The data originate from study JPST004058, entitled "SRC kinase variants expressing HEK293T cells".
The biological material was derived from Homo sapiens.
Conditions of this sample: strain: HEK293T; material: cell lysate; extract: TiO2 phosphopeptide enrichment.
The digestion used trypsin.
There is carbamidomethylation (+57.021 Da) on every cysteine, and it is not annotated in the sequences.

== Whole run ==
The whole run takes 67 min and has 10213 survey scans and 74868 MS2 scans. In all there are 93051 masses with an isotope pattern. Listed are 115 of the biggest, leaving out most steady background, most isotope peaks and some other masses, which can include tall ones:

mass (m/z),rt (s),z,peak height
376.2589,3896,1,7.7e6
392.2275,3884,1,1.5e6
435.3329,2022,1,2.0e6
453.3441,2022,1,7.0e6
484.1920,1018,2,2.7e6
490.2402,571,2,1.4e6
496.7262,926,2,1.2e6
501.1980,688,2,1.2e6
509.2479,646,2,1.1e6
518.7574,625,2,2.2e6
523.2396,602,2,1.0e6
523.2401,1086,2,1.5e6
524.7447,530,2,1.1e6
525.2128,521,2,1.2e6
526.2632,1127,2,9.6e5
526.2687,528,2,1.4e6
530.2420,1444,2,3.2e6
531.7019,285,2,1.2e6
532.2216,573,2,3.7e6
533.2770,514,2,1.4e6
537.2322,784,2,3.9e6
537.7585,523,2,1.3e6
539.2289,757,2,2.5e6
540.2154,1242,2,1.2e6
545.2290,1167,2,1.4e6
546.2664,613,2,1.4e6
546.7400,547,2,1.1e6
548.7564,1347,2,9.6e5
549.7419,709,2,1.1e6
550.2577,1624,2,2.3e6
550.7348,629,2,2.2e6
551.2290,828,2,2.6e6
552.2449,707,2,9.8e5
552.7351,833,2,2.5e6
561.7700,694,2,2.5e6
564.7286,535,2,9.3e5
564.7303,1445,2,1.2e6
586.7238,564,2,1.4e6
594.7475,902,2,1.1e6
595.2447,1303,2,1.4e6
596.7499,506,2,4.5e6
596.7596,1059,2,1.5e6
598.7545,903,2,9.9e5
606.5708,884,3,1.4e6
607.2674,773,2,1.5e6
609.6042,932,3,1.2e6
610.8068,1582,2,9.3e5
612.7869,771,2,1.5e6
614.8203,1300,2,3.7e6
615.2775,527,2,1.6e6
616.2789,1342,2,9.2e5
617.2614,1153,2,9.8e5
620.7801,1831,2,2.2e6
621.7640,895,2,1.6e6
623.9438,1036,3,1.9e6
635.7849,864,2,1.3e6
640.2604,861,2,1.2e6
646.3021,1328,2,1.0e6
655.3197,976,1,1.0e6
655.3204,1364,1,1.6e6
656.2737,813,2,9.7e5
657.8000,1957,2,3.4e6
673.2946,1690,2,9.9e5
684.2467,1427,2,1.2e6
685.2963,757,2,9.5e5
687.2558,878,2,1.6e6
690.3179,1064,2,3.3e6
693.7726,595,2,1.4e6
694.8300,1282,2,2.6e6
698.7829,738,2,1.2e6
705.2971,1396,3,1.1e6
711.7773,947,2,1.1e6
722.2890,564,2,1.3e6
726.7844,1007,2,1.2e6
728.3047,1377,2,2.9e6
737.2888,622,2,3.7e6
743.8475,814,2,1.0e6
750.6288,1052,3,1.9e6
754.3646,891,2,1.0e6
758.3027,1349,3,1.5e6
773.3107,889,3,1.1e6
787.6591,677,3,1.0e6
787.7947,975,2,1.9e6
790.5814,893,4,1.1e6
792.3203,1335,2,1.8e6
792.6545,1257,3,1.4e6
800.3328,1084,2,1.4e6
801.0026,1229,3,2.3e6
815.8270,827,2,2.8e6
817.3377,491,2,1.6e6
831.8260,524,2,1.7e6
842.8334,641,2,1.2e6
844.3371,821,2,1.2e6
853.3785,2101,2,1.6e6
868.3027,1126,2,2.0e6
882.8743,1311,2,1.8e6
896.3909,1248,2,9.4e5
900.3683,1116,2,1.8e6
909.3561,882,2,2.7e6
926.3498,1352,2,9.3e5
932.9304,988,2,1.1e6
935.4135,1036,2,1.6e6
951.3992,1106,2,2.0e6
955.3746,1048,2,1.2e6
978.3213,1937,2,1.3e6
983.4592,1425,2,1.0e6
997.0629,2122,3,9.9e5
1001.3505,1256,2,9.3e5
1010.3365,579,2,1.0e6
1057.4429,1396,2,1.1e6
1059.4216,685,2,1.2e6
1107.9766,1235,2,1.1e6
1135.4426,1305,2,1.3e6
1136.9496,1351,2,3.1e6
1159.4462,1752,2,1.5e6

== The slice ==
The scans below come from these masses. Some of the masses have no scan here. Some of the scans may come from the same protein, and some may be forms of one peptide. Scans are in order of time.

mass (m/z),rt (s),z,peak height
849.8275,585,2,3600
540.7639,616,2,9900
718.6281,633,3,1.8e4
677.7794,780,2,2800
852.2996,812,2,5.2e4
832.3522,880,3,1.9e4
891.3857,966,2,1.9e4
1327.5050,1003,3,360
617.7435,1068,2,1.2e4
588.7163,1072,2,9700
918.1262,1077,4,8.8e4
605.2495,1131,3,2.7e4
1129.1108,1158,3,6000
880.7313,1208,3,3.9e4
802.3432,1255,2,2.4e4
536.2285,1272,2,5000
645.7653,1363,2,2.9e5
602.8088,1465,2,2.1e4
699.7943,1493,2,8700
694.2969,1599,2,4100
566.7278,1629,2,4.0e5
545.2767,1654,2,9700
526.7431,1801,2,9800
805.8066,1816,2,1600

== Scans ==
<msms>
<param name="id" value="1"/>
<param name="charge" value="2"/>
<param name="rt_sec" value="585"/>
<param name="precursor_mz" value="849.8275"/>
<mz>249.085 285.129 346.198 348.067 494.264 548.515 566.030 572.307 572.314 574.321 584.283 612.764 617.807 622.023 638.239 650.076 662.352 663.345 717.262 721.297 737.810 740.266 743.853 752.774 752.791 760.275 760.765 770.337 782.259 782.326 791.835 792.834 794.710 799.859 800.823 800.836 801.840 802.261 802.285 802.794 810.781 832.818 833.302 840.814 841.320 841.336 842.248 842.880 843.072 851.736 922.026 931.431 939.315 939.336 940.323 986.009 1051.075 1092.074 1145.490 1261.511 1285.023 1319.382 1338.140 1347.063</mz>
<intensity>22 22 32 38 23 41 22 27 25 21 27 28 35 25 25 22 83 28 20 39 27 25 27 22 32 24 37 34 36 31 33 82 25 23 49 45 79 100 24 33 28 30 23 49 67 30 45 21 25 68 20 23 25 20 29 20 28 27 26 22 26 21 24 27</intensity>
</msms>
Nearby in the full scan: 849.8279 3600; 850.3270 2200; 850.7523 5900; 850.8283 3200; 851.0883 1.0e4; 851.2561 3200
Peak annotations: 662.352: y6, 1145.490: y11, 939.315: b9-H3PO4, 800.836: p-H3PO4 2+, 840.814: p-H2O 2+, 841.320: p-NH3 2+, 940.323: b9-H3PO4 M+1
Proposed sequence: RDS(+79.97)DAGSST(+79.97)PTTSTR (outside chance, 35%); RDS(+79.97)DAGSS(+79.97)TPTTSTR (outside chance, 10%); RDS(+79.97)DAGS(+79.97)STPTTSTR (outside chance, 5%)
Source protein: SWI/SNF-related matrix-associated actin-dependent regulator of chromatin subfamily A member 4 (SMARCA4, P51532), if the peptide is right

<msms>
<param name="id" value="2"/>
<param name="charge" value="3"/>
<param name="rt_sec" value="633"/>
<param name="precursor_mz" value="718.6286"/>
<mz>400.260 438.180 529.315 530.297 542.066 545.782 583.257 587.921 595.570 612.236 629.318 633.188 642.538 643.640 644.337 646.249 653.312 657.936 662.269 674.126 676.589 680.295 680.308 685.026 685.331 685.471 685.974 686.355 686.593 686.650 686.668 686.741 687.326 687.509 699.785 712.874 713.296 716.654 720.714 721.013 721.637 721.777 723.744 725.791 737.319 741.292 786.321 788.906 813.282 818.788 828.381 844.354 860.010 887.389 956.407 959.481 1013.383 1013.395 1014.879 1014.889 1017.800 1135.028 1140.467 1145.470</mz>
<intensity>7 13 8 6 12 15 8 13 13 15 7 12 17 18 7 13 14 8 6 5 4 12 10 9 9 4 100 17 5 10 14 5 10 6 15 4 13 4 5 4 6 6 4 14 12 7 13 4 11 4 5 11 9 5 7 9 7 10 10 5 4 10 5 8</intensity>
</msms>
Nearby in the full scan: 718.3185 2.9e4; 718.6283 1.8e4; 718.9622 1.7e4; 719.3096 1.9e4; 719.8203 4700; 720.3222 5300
Peak annotations: 400.260: y3, 529.315: y4, 644.337: y5, 786.321: y13 2+, 1013.383: y17 2+, 583.257: b5, 813.282: b14 2+, 828.381: y7-H3PO4, 737.319: y13-H3PO4 2+, 685.974: p-H3PO4 3+
Proposed sequence: KS(+79.97)SSISEEKGDS(+79.97)DDEKPR (outside chance, 35%); KSS(+79.97)SISEEKGDS(+79.97)DDEKPR (outside chance, 25%); KSSS(+79.97)ISEEKGDS(+79.97)DDEKPR (outside chance, 15%); KS(+79.97)SSIS(+79.97)EEKGDSDDEKPR (outside chance, 5%)
Source protein: Apoptotic chromatin condensation inducer in the nucleus (ACIN1, Q9UKV3), if the peptide is right

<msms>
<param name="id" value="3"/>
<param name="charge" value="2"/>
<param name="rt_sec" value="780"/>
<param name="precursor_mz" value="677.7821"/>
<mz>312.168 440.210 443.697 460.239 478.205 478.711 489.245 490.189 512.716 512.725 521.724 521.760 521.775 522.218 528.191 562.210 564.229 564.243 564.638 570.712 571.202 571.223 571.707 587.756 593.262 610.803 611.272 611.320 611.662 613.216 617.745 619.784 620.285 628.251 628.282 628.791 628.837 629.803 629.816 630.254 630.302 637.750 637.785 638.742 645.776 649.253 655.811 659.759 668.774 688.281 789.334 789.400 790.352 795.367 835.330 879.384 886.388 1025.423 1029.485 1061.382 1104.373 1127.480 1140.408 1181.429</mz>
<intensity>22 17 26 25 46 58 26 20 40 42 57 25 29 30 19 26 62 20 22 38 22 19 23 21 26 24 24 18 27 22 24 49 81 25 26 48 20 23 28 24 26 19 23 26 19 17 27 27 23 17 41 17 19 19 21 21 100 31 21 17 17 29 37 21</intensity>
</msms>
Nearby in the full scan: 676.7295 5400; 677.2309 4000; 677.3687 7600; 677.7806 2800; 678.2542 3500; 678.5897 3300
Peak annotations: 688.281: y5, 789.334: y6, 886.388: y7, 443.697: y7 2+, 1140.408: y9, 570.712: y9 2+, 478.205: y8-H3PO4 2+, 521.724: y9-H3PO4 2+, 628.791: p-H3PO4 2+, 668.774: p-H2O 2+
Proposed sequence: TISS(+79.97)PTSCEHR (probable, 95%)
Source protein: Sprouty-related, EVH1 domain-containing protein 2 (SPRED2, Q7Z698)

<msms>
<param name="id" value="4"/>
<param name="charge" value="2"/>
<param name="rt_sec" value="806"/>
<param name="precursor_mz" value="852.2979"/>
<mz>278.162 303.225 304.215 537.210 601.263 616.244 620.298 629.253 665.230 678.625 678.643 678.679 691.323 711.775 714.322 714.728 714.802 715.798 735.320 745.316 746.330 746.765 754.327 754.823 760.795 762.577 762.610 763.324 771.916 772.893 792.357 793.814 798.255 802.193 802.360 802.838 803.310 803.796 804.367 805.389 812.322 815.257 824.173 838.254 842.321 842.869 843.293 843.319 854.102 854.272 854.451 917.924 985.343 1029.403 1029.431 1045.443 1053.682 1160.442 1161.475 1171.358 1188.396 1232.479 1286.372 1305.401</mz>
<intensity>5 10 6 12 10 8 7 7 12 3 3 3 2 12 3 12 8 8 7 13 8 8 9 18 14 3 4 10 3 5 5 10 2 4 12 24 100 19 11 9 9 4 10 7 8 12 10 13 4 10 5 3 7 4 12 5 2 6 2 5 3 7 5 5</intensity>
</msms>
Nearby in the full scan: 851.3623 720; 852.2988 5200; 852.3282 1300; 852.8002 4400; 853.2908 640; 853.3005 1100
Peak annotations: 620.298: y5, 735.320: y6, 792.357: y7, 1286.372: b11, 665.230: y12-H3PO4 2+, 746.765: y13-H3PO4 2+, 1188.396: b11-H3PO4, 803.310: p-H3PO4 2+, 843.293: p-H2O 2+
Proposed sequence: LYADS(+79.97)DS(+79.97)GDDSDKR (uncertain, 60%); LY(+79.97)ADS(+79.97)DSGDDSDKR (outside chance, 20%); LY(+79.97)ADSDS(+79.97)GDDSDKR (outside chance, 10%)
Source protein: Kinesin-like protein KIF1C (KIF1C, O43896)

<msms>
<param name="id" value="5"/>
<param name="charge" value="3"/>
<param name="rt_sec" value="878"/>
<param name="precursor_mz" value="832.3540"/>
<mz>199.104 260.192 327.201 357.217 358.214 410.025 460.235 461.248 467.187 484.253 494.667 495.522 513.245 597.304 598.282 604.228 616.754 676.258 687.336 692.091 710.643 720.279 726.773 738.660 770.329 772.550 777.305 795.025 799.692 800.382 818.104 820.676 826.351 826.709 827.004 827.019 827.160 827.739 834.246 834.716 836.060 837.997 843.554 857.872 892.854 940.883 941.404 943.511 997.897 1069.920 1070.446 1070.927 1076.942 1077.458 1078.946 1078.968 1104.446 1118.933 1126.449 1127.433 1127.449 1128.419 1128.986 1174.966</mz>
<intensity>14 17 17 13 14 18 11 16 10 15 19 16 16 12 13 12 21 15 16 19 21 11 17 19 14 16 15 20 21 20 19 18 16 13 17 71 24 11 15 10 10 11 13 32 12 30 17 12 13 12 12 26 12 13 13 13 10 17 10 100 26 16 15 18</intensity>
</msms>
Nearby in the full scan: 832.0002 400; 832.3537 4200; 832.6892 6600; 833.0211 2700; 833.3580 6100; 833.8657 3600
Peak annotations: 460.235: y4, 1070.446: y9, 676.258: y12 2+, 726.773: y13 2+, 777.305: y14 2+, 940.883: y17 2+, 997.897: y18 2+, 1069.920: y20 2+, 1127.433: y21 2+, 357.217: b3, 1126.449: b21 2+, 1174.966: b22 2+, 327.201: y3-H2O, 1118.933: y21-NH3 2+, 199.104: b4-NH3 2+, 597.304: b6-H2O, 598.282: b6-NH3, 513.245: b10-H2O 2+, 1077.458: b21-H3PO4 2+, 799.692: p-H3PO4 3+, 826.351: p-H2O 3+
Proposed sequence: IKN(+0.98)GSNPETTTS(+79.97)GGCHSPEDTPK (uncertain, 50%)
Source protein: Golgin subfamily A member 2 (GOLGA2, Q08379), if the peptide is right

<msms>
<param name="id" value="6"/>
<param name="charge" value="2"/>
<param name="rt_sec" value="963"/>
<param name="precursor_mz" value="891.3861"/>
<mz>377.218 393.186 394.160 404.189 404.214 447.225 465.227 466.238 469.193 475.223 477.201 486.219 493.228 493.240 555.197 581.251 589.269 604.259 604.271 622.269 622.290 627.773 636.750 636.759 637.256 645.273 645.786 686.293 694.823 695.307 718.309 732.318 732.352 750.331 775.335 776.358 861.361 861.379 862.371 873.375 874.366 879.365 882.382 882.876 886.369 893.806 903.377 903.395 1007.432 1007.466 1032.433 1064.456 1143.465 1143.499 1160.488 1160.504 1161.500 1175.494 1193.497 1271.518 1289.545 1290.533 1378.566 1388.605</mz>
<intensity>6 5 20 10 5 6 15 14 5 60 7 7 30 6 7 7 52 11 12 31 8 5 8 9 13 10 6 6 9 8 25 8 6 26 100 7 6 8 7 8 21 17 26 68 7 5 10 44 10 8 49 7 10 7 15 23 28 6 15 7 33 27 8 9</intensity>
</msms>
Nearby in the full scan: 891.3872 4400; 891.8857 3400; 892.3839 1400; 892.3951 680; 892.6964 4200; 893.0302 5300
Peak annotations: 404.189: y3, 475.223: y4, 589.269: y5, 718.309: y6, 775.335: y7, 903.395: y8, 1032.433: y9, 1160.488: y10, 1289.545: y11, 645.273: y11 2+, 1388.605: y12, 394.160: b3, 493.228: b4, 622.269: b5, 750.331: b6, 879.365: b7, 1007.432: b8, 1064.456: b9, 1193.497: b10, 1378.566: b12, 886.369: y8-NH3, 1143.465: y10-NH3, 1271.518: y11-H2O, 636.759: y11-NH3 2+, 686.293: y12-NH3 2+, 604.259: b5-H2O, 732.318: b6-H2O, 861.361: b7-H2O, 1175.494: b10-H2O, 1290.533: b11-NH3, 882.382: p-H2O 2+, 882.876: p-NH3 2+, 486.219: int(VEQE), 637.256: y11-NH3 2+ M+1
Proposed sequence: ETYVEQEQGENANDR (secure, 99%)
Source protein: Exosome complex exonuclease RRP44 (DIS3, Q9Y2L1)

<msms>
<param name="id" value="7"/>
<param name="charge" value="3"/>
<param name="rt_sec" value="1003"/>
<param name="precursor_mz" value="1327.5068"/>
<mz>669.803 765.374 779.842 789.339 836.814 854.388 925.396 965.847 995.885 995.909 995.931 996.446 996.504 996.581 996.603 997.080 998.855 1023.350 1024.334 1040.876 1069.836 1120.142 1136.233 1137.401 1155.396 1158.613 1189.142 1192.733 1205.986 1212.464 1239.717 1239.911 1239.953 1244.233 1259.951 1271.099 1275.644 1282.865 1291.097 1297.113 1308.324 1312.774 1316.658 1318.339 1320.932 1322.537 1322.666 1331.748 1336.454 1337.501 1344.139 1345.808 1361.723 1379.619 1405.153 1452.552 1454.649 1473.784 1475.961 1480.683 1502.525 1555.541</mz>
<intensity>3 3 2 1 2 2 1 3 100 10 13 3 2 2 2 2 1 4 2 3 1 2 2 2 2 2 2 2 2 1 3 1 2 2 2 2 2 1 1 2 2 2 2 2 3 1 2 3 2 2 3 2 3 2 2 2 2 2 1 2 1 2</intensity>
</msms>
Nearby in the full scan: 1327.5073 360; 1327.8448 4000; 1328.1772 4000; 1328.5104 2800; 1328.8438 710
Peak annotations: nothing assigned
Proposed sequence: unknown

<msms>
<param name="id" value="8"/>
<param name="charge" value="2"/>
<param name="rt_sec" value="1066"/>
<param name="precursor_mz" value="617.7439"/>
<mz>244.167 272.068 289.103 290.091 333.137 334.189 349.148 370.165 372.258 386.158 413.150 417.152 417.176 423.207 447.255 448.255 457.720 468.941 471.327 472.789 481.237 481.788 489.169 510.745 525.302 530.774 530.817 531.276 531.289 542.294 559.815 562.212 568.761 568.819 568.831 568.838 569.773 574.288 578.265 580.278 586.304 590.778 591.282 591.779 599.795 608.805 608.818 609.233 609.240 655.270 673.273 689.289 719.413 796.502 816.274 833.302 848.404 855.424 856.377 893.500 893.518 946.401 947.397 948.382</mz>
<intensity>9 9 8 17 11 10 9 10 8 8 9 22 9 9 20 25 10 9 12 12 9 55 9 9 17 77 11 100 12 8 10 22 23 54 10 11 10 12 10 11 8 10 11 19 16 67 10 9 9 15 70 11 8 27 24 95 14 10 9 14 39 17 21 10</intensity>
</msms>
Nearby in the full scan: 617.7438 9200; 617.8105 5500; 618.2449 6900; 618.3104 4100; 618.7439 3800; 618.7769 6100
Peak annotations: 673.273: y5, 833.302: y6, 417.152: y6 2+, 562.212: b4, 655.270: y5-H2O, 816.274: y6-NH3, 272.068: b2-NH3, 568.761: p-H3PO4 2+, 609.233: p-NH3 2+
Proposed sequence: CQICPY(+79.97)ASR (uncertain, 55%); CQICPYAS(+79.97)R (outside chance, 15%); CQLCPYAS(+79.97)R (outside chance, 15%)
Source protein: Zinc finger protein 64 (ZFP64, Q9NTW7)

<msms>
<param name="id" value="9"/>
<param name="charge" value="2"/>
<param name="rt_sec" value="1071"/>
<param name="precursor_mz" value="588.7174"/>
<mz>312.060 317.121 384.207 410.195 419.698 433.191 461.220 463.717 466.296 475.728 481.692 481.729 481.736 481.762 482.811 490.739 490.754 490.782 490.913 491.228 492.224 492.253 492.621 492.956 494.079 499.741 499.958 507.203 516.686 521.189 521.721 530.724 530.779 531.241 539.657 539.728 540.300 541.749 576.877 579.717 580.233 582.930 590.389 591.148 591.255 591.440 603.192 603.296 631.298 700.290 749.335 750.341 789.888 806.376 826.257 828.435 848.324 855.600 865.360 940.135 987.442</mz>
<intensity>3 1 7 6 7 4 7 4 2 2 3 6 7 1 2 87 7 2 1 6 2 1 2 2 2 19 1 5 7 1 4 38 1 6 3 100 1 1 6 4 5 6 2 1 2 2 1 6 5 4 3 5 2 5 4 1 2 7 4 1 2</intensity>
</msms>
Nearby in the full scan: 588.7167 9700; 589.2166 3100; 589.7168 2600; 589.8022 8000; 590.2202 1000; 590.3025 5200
Peak annotations: 865.360: y6, 433.191: y6 2+, 516.686: y7 2+, 312.060: b3, 700.290: y5-H2O, 539.728: p-H3PO4 2+, 579.717: p-H2O 2+
Proposed sequence: GSS(+79.97)FRY(+79.97)SGR (uncertain, 45%); GSS(+79.97)FRYS(+79.97)GR (outside chance, 15%)
Source protein: FERM, ARHGEF and pleckstrin domain-containing protein 2 (FARP2, O94887) (or a close relative), if the peptide is right

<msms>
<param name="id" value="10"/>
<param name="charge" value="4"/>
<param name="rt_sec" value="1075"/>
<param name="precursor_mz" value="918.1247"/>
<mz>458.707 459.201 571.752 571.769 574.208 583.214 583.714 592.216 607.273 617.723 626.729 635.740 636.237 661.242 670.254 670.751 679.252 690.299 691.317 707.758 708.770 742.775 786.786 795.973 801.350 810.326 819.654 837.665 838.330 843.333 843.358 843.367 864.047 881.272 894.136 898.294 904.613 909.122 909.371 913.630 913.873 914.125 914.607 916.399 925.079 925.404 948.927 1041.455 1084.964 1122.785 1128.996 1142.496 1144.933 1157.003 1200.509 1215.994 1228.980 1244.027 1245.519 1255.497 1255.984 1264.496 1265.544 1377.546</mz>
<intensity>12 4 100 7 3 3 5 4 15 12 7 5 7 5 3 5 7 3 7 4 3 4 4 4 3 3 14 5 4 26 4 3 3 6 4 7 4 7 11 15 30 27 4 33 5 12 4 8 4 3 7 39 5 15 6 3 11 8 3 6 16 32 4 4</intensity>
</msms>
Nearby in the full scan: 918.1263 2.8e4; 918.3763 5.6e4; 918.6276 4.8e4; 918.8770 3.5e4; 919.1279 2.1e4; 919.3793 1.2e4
Peak annotations: 690.299: y5, 916.399: y7, 458.707: y7 2+, 1142.496: y9, 571.752: y9 2+, 607.273: y10 2+, 691.317: y12 2+, 1041.455: y18 2+, 1084.964: y19 2+, 1157.003: y21 2+, 1200.509: y22 2+, 1244.027: y23 2+, 898.294: b7, 592.216: b10 2+, 635.740: b11 2+, 679.252: b12 2+, 707.758: b13 2+, 1144.933: b21 2+, 795.973: b22 3+, 1228.980: b23 2+, 819.654: b23 3+, 1264.496: b24 2+, 843.333: b24 3+, 1377.546: b26 2+, 1122.785: b31 3+, 801.350: y6-H2O, 881.272: b7-NH3, 583.214: b10-H2O 2+, 583.714: b10-NH3 2+, 626.729: b11-H2O 2+, 670.254: b12-H2O 2+, 742.775: b14-NH3 2+, 1255.497: b24-H2O 2+, 1255.984: b24-NH3 2+, 913.630: p-H2O 4+, 913.873: p-NH3 4+, 636.237: b11 2+ M+1, 670.751: b12-H2O 2+ M+1, 914.125: p-NH3 4+ M+1
Proposed sequence: QRSDDES(+79.97)PSTSSGSSDADQRDPAAPEPEEQEER (uncertain, 55%); QRS(+79.97)DDESPSTSSGSSDADQRDPAAPEPEEQEER (outside chance, 35%)
Source protein: Ubiquitin-conjugating enzyme E2 E3 (UBE2E3, Q969T4)

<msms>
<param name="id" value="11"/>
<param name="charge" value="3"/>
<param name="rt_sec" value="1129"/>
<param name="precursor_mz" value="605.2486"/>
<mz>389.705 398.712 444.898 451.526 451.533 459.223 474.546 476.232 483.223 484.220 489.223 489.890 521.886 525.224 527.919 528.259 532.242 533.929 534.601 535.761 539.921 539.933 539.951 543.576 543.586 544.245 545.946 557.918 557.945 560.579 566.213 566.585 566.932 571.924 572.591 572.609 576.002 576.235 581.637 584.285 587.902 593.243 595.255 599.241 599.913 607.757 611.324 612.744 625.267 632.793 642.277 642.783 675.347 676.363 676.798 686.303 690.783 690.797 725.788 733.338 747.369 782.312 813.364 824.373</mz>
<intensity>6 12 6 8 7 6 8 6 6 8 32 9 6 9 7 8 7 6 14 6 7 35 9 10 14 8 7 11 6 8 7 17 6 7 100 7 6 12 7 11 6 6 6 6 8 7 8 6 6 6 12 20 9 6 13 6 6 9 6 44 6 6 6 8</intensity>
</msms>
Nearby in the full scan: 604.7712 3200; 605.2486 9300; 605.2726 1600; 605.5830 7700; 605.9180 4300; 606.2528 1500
Peak annotations: 611.324: y5, 525.224: y9 2+, 642.277: y11 2+, 725.788: y12 2+, 782.312: y13 2+, 576.235: y14 3+, 476.232: y9-H3PO4 2+, 676.798: y12-H3PO4 2+, 733.338: y13-H3PO4 2+, 572.591: p-H3PO4 3+, 599.241: p-H2O 3+
Proposed sequence: SYIS(+79.97)PHSS(+79.97)PSHTPTR (uncertain, 45%); SYIS(+79.97)PHSSPS(+79.97)HTPTR (outside chance, 20%); SYIS(+79.97)PHS(+79.97)SPSHTPTR (outside chance, 20%)
Source protein: Autophagy-related protein 2 homolog B (ATG2B, Q96BY7)

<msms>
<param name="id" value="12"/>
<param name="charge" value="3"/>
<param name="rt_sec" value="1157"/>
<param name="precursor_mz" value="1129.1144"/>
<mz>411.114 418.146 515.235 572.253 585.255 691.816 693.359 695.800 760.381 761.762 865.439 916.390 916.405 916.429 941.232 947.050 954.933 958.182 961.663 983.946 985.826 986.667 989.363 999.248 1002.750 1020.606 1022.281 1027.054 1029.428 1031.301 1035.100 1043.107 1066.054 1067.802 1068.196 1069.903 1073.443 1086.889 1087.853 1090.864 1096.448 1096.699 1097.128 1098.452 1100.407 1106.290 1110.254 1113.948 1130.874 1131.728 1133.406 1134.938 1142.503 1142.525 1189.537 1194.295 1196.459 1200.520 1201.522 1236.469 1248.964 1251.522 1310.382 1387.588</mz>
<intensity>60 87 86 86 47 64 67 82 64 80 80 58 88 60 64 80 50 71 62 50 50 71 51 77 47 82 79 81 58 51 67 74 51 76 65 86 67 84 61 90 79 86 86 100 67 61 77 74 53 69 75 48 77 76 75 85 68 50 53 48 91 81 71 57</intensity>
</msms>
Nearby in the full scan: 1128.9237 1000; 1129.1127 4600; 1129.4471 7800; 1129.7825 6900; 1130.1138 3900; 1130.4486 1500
Peak annotations: 916.405: y7, 1142.503: y9, 983.946: y17 2+, 1200.520: y22 2+, 1096.448: p-H3PO4 3+
Proposed sequence: SDDES(+79.97)PSTSSGSSDADQRDPAAPEPEEQEER (outside chance, 35%); SDDESPS(+79.97)TSSGSSDADQRDPAAPEPEEQEER (outside chance, 5%); S(+79.97)DDESPSTSSGSSDADQRDPAAPEPEEQEER (outside chance, 5%)
Source protein: Ubiquitin-conjugating enzyme E2 E3 (UBE2E3, Q969T4), if the peptide is right

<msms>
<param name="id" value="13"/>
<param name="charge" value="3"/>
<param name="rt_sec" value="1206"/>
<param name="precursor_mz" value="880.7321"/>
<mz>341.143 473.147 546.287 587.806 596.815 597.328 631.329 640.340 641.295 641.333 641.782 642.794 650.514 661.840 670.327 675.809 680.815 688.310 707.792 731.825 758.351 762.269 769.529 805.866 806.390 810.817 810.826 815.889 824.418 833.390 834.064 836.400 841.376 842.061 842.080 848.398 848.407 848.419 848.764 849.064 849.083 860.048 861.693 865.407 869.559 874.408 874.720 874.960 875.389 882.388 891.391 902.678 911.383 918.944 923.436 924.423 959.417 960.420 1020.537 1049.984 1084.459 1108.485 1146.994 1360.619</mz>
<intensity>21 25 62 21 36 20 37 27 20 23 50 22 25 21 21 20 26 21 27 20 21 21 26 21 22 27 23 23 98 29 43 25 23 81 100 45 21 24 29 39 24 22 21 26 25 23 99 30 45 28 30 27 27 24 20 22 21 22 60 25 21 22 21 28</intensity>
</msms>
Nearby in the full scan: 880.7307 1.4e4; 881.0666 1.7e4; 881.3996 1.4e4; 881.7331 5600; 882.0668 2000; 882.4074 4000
Peak annotations: 911.383: y9, 810.826: y16 2+, 959.417: y19 2+, 824.418: b8, 1020.537: b10, 546.287: b11 2+, 596.815: b12 2+, 865.407: b17 2+, 587.806: b12-H2O 2+, 631.329: b13-H3PO4 2+, 874.720: p-H2O 3+
Proposed sequence: PAEKPAETPVATS(+79.97)PTATDSTSGDSSR (outside chance, 25%); PAEKPAETPVATSPTAT(+79.97)DSTSGDSSR (outside chance, 5%); PAEKPAETPVATSPT(+79.97)ATDSTSGDSSR (outside chance, 5%)
Source protein: UV excision repair protein RAD23 homolog B (RAD23B, P54727), if the peptide is right

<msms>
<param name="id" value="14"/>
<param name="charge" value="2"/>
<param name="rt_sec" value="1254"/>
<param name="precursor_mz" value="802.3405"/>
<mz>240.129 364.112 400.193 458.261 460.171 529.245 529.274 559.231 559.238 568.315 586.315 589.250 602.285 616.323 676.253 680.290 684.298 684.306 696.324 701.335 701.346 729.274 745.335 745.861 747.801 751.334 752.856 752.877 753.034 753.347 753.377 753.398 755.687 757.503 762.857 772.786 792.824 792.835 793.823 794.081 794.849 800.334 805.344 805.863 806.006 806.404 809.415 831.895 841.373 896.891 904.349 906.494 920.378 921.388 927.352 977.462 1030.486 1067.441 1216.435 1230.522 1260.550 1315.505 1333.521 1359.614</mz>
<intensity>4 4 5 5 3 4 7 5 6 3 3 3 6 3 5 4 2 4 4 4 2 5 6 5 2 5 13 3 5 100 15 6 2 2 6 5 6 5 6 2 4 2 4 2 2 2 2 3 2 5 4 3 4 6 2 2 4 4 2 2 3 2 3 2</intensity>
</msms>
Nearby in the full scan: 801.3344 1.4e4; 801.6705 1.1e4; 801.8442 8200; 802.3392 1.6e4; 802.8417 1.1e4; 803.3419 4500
Peak annotations: 684.298: y5, 1333.521: y10, 400.193: b3, 529.245: b4, 805.344: b6, 920.378: b7, 729.274: b11 2+, 458.261: y4-H3PO4, 586.315: y5-H3PO4, 701.346: y6-H3PO4, 977.462: y8-H3PO4, 1315.505: y10-H2O, 696.324: y11-H3PO4 2+, 559.231: b9-H3PO4 2+, 1230.522: b10-H3PO4, 680.290: b11-H3PO4 2+, 753.347: p-H3PO4 2+, 793.823: p-NH3 2+
Proposed sequence: NREEFEDQS(+79.97)LEK (secure, 99%)
Source protein: Nucleosome-remodeling factor subunit BPTF (BPTF, Q12830)

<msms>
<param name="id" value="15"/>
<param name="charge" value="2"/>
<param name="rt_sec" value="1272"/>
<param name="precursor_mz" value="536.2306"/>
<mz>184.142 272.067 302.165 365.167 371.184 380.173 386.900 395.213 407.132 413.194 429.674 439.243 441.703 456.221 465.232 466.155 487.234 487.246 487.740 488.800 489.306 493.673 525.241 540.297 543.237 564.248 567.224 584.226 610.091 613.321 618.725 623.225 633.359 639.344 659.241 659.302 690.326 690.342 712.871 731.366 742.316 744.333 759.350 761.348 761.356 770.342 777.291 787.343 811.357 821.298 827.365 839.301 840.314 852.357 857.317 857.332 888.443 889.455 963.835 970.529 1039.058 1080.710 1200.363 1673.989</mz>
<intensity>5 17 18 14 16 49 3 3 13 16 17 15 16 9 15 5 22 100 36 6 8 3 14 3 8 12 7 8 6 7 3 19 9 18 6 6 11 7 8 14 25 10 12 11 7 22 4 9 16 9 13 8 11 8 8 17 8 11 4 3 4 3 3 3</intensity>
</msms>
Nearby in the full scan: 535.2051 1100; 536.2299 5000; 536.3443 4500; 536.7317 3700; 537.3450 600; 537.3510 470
Peak annotations: 456.221: y4, 623.225: y5, 857.317: y7, 302.165: b3, 525.241: y5-H3PO4, 759.350: y7-H3PO4, 839.301: y7-H2O, 380.173: y7-H3PO4 2+, 770.342: b7-H3PO4, 827.365: b8-H3PO4, 487.246: p-H3PO4 2+
Proposed sequence: TLSFS(+79.97)HDGK (favoured, 80%); TLS(+79.97)FSHDGK (outside chance, 20%)
Source protein: THO complex subunit 3 (THOC3, Q96J01)

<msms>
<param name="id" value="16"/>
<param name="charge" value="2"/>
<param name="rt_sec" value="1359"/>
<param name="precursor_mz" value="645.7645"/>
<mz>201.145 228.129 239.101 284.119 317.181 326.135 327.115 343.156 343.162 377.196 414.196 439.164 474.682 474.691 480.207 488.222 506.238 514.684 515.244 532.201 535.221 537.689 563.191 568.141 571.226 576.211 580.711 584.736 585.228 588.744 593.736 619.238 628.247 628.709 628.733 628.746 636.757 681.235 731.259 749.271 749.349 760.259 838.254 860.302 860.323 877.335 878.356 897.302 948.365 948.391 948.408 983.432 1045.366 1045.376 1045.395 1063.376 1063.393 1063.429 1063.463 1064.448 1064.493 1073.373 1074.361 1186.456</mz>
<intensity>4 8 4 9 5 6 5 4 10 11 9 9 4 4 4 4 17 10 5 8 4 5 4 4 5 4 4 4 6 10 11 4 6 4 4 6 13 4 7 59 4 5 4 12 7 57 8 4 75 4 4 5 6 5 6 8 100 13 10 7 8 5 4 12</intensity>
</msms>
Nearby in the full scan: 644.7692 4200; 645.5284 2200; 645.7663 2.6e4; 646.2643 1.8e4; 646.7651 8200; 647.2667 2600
Peak annotations: 377.196: y3, 506.238: y4, 749.271: y5, 877.335: y6, 439.164: y6 2+, 948.365: y7, 474.682: y7 2+, 1063.393: y8, 532.201: y8 2+, 588.744: y9 2+, 343.162: b3, 414.196: b4, 1045.366: b8, 488.222: y4-H2O, 731.259: y5-H2O, 860.302: y6-NH3, 1045.376: y8-H2O, 326.135: b3-NH3, 897.302: b7-NH3, 636.757: p-H2O 2+
Proposed sequence: NLDAQY(+79.97)EMAR (secure, 99%)
Source protein: Arginine/serine-rich coiled-coil protein 2 (RSRC2, Q7L4I2)

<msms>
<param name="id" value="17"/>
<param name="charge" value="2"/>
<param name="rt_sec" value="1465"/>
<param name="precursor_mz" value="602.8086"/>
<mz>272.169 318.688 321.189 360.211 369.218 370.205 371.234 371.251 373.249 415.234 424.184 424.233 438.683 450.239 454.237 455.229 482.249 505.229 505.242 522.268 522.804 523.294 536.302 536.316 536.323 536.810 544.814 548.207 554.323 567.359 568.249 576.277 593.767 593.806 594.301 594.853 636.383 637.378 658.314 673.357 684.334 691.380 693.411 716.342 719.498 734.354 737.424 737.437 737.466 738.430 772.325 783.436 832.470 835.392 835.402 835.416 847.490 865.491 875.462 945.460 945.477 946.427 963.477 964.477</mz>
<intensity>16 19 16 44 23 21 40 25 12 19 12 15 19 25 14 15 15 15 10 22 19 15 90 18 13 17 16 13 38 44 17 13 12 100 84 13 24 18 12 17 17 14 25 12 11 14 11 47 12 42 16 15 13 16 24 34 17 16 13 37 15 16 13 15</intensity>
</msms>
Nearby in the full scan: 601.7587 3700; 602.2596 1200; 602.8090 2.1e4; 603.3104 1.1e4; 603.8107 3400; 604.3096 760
Peak annotations: 371.234: y3, 567.359: y5, 734.354: y6, 835.402: y7, 370.205: b3, 636.383: y6-H3PO4, 716.342: y6-H2O, 318.688: y6-H3PO4 2+, 737.424: y7-H3PO4, 369.218: y7-H3PO4 2+, 865.491: y8-H3PO4, 945.460: y8-H2O, 946.427: y8-NH3, 593.806: p-H2O 2+
Proposed sequence: QIQTS(+79.97)PVPVR (secure, 99%)
Source protein: Serine/threonine-protein kinase LATS2 (LATS2, Q9NRM7)

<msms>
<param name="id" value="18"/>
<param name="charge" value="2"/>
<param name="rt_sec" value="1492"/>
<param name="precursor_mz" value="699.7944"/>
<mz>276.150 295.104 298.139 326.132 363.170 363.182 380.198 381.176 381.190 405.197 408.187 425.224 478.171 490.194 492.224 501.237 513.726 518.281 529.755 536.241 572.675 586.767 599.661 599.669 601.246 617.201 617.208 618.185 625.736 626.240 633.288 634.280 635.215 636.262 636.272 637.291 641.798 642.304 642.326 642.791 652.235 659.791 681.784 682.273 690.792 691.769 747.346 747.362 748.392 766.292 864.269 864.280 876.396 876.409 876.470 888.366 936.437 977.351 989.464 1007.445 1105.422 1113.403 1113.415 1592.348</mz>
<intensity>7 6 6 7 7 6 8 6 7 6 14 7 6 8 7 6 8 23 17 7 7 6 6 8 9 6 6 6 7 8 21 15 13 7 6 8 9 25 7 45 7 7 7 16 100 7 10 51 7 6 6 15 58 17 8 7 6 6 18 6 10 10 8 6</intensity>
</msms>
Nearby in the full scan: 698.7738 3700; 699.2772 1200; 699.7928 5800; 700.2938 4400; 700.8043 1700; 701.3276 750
Peak annotations: 276.150: y2, 405.197: y3, 518.281: y4, 747.346: y6, 876.396: y7, 989.464: y8, 652.235: b5, 529.755: y9-H3PO4 2+, 586.767: y10-H3PO4 2+, 635.215: b5-NH3, 864.280: b7-NH3, 977.351: b8-NH3, 1105.422: b9-H2O, 690.792: p-H2O 2+
Proposed sequence: QNS(+79.97)IENDIEEK (secure, 99%)
Source protein: Nucleosome-remodeling factor subunit BPTF (BPTF, Q12830)

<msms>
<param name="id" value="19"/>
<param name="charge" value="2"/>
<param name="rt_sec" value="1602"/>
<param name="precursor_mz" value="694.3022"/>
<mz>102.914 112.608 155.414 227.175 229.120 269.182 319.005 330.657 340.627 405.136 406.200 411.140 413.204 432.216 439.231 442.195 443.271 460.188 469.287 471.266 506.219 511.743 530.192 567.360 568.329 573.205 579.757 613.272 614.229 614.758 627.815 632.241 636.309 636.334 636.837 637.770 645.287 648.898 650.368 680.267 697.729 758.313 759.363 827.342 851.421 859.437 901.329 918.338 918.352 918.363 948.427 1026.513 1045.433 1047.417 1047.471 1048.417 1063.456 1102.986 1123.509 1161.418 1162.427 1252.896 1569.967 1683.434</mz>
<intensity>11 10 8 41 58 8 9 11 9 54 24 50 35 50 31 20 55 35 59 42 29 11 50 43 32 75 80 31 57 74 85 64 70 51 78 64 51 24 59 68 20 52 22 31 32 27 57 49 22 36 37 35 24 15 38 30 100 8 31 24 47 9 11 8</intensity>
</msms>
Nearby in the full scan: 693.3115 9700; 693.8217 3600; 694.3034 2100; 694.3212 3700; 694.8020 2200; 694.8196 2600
Peak annotations: 530.192: y4, 758.313: y6, 918.338: y7, 1161.418: y9, 637.770: y10 2+, 227.175: b2, 432.216: y4-H3PO4, 901.329: y7-NH3, 948.427: y8-H3PO4, 1063.456: y9-H3PO4, 613.272: b5-NH3
Proposed sequence: LLDQCDLSTS(+79.97)R (favoured, 65%); LLDQCDLS(+79.97)TSR (outside chance, 25%); LLDQCDLST(+79.97)SR (outside chance, 10%)
Source protein: BTB/POZ domain-containing protein KCTD3 (KCTD3, Q9Y597)

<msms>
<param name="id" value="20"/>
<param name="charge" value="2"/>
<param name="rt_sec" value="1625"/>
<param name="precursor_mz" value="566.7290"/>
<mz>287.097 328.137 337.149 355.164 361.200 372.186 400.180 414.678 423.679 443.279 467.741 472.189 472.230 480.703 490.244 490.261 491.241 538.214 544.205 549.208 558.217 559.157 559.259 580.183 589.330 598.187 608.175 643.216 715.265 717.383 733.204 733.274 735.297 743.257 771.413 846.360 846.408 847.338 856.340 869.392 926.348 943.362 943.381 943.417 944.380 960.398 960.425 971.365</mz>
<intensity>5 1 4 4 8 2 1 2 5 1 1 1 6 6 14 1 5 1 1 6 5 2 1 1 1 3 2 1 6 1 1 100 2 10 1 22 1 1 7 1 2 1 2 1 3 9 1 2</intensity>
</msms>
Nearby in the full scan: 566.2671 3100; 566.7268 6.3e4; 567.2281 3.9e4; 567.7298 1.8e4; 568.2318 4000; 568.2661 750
Peak annotations: 361.200: y2, 490.244: y3, 733.274: y4, 846.360: y5, 423.679: y5 2+, 960.398: y6, 480.703: y6 2+, 538.214: y7 2+, 287.097: b3, 400.180: b4, 643.216: b5, 472.230: y3-H2O, 715.265: y4-H2O, 414.678: y5-H2O 2+, 943.362: y6-NH3, 472.189: y6-NH3 2+, 372.186: a4, 558.217: p-NH3 2+, 559.157: int(Y(+79.97)EW)
Proposed sequence: GDNIY(+79.97)EWR (secure, 99%)
Source protein: Ubiquitin-conjugating enzyme E2 E3 (UBE2E3, Q969T4) (or a close relative)

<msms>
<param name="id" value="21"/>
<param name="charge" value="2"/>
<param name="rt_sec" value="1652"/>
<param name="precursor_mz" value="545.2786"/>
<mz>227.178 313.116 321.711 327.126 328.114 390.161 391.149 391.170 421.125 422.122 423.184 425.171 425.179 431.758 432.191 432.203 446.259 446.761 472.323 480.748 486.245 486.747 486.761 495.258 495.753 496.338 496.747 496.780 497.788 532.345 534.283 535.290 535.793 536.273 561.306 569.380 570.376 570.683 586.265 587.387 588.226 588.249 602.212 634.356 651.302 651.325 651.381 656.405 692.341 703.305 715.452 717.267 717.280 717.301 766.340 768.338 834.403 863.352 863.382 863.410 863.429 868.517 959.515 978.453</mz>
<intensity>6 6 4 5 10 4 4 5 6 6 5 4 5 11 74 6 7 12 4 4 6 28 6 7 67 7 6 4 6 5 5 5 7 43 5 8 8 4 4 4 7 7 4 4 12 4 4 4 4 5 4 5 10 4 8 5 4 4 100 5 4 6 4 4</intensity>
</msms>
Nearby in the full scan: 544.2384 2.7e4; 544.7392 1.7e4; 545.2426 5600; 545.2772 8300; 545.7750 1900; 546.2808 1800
Peak annotations: 536.273: y4, 651.302: y5, 766.340: y6, 863.382: y7, 432.191: y7 2+, 227.178: b2, 651.325: b6, 423.184: y7-H2O 2+, 328.114: int(PDD), 425.171: int(PDDP), 717.280: int(PDDPYE)
Proposed sequence: LLPDDPYEK (secure, 99%)
Source protein: Glutathione S-transferase omega-1 (GSTO1, P78417)

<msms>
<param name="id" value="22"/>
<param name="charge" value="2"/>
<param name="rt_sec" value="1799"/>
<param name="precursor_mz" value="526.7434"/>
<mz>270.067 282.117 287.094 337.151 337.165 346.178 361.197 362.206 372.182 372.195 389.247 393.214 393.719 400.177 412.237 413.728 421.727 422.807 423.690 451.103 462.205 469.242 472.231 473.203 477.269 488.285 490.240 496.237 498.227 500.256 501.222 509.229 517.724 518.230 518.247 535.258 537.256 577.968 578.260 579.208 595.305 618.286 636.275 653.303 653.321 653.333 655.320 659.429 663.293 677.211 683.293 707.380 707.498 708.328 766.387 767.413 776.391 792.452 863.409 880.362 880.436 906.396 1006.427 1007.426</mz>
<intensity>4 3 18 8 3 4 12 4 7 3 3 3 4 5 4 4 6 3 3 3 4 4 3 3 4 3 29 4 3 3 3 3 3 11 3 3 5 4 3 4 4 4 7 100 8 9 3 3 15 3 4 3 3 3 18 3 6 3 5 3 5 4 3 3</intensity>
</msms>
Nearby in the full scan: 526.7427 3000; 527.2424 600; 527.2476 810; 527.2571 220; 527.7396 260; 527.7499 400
Relative to scan 20, this peptide measures about 79.97 Da lighter. Recurring here: that scan's b3, b4, y2 and y3. Shifted by that mass, divided by the ion's charge: scan 20's y4 to 653.303, y5 to 766.387, y6 to 880.436, y7 2+ to 498.227.
Peak annotations: 361.197: y2, 490.240: y3, 653.303: y4, 766.387: y5, 880.436: y6, 498.227: y7 2+, 287.094: b3, 400.177: b4, 472.231: y3-H2O, 636.275: y4-NH3, 863.409: y6-NH3, 270.067: b3-NH3, 518.230: p-NH3 2+
Proposed sequence: GDNIYEWR (secure, 99%)
Source protein: Ubiquitin-conjugating enzyme E2 E3 (UBE2E3, Q969T4) (or a close relative)

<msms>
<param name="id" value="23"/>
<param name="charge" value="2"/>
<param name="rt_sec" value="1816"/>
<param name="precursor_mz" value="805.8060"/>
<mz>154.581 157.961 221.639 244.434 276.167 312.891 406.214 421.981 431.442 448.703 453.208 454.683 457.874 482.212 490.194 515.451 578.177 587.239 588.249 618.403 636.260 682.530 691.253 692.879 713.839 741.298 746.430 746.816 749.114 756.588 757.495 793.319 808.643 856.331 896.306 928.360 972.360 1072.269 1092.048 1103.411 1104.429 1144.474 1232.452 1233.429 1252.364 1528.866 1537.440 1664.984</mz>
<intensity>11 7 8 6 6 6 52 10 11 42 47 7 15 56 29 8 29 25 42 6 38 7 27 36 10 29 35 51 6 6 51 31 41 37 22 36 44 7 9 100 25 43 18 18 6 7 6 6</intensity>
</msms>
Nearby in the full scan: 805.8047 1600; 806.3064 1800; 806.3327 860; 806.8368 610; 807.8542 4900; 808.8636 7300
Peak annotations: 972.360: y8, 1103.411: y9, 1232.452: y10, 1252.364: b11, 490.194: b5-H2O
Proposed sequence: GSSFEMTDDDS(+79.97)AIR (favoured, 70%); GSSFEMT(+79.97)DDDSAIR (outside chance, 20%)
Source protein: ATP-dependent RNA helicase DHX30 (DHX30, Q7L2E3)

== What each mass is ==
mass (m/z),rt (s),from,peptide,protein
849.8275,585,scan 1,RDS(+79.97)DAGSST(+79.97)PTTSTR (only a guess),"SMARCA4, if the peptide is right"
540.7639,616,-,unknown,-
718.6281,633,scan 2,KS(+79.97)SSISEEKGDS(+79.97)DDEKPR (only a guess),"ACIN1, if the peptide is right"
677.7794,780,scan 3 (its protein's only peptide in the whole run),TISS(+79.97)PTSCEHR,SPRED2 (rests on one peptide)
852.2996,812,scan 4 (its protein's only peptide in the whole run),LYADS(+79.97)DS(+79.97)GDDSDKR (site uncertain),KIF1C (rests on one peptide)
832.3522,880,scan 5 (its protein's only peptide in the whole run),IKN(+0.98)GSNPETTTS(+79.97)GGCHSPEDTPK (uncertain),"GOLGA2, if the peptide is right (rests on one peptide)"
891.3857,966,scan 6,ETYVEQEQGENANDR,DIS3
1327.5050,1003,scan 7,unknown,-
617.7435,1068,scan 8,CQICPY(+79.97)ASR (site uncertain),ZFP64
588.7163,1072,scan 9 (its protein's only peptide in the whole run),GSS(+79.97)FRY(+79.97)SGR (only a guess),"FARP2 (or a close relative), if the peptide is right (rests on one peptide)"
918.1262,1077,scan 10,QRSDDES(+79.97)PSTSSGSSDADQRDPAAPEPEEQEER (site uncertain),UBE2E3
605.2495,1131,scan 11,SYIS(+79.97)PHSS(+79.97)PSHTPTR (site uncertain),ATG2B
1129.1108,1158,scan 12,SDDES(+79.97)PSTSSGSSDADQRDPAAPEPEEQEER (only a guess),"UBE2E3, if the peptide is right"
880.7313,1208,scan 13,PAEKPAETPVATS(+79.97)PTATDSTSGDSSR (only a guess),"RAD23B, if the peptide is right"
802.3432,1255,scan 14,NREEFEDQS(+79.97)LEK,BPTF
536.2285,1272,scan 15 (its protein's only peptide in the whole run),TLSFS(+79.97)HDGK (site uncertain),THOC3 (rests on one peptide)
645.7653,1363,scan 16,NLDAQY(+79.97)EMAR,RSRC2
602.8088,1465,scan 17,QIQTS(+79.97)PVPVR,LATS2
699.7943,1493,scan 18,QNS(+79.97)IENDIEEK,BPTF
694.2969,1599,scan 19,LLDQCDLSTS(+79.97)R (site uncertain),KCTD3
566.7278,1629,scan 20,GDNIY(+79.97)EWR,UBE2E3 (or a close relative)
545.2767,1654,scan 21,LLPDDPYEK,GSTO1
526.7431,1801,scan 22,GDNIYEWR,UBE2E3 (or a close relative)
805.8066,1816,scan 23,GSSFEMTDDDS(+79.97)AIR (site uncertain),DHX30

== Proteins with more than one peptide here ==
- Scans 10, 20 and 22: 2 peptides of Ubiquitin-conjugating enzyme E2 E3 (UBE2E3, Q969T4). These scans cover residues 6-38 and 87-94 of its 207 residues. 1 of the peptides could also come from a close relative. Scan 12 may belong here too.
- Scans 14 and 18: 2 peptides of Nucleosome-remodeling factor subunit BPTF (BPTF, Q12830). These scans cover residues 593-604 and 1308-1318 of its 3046 residues.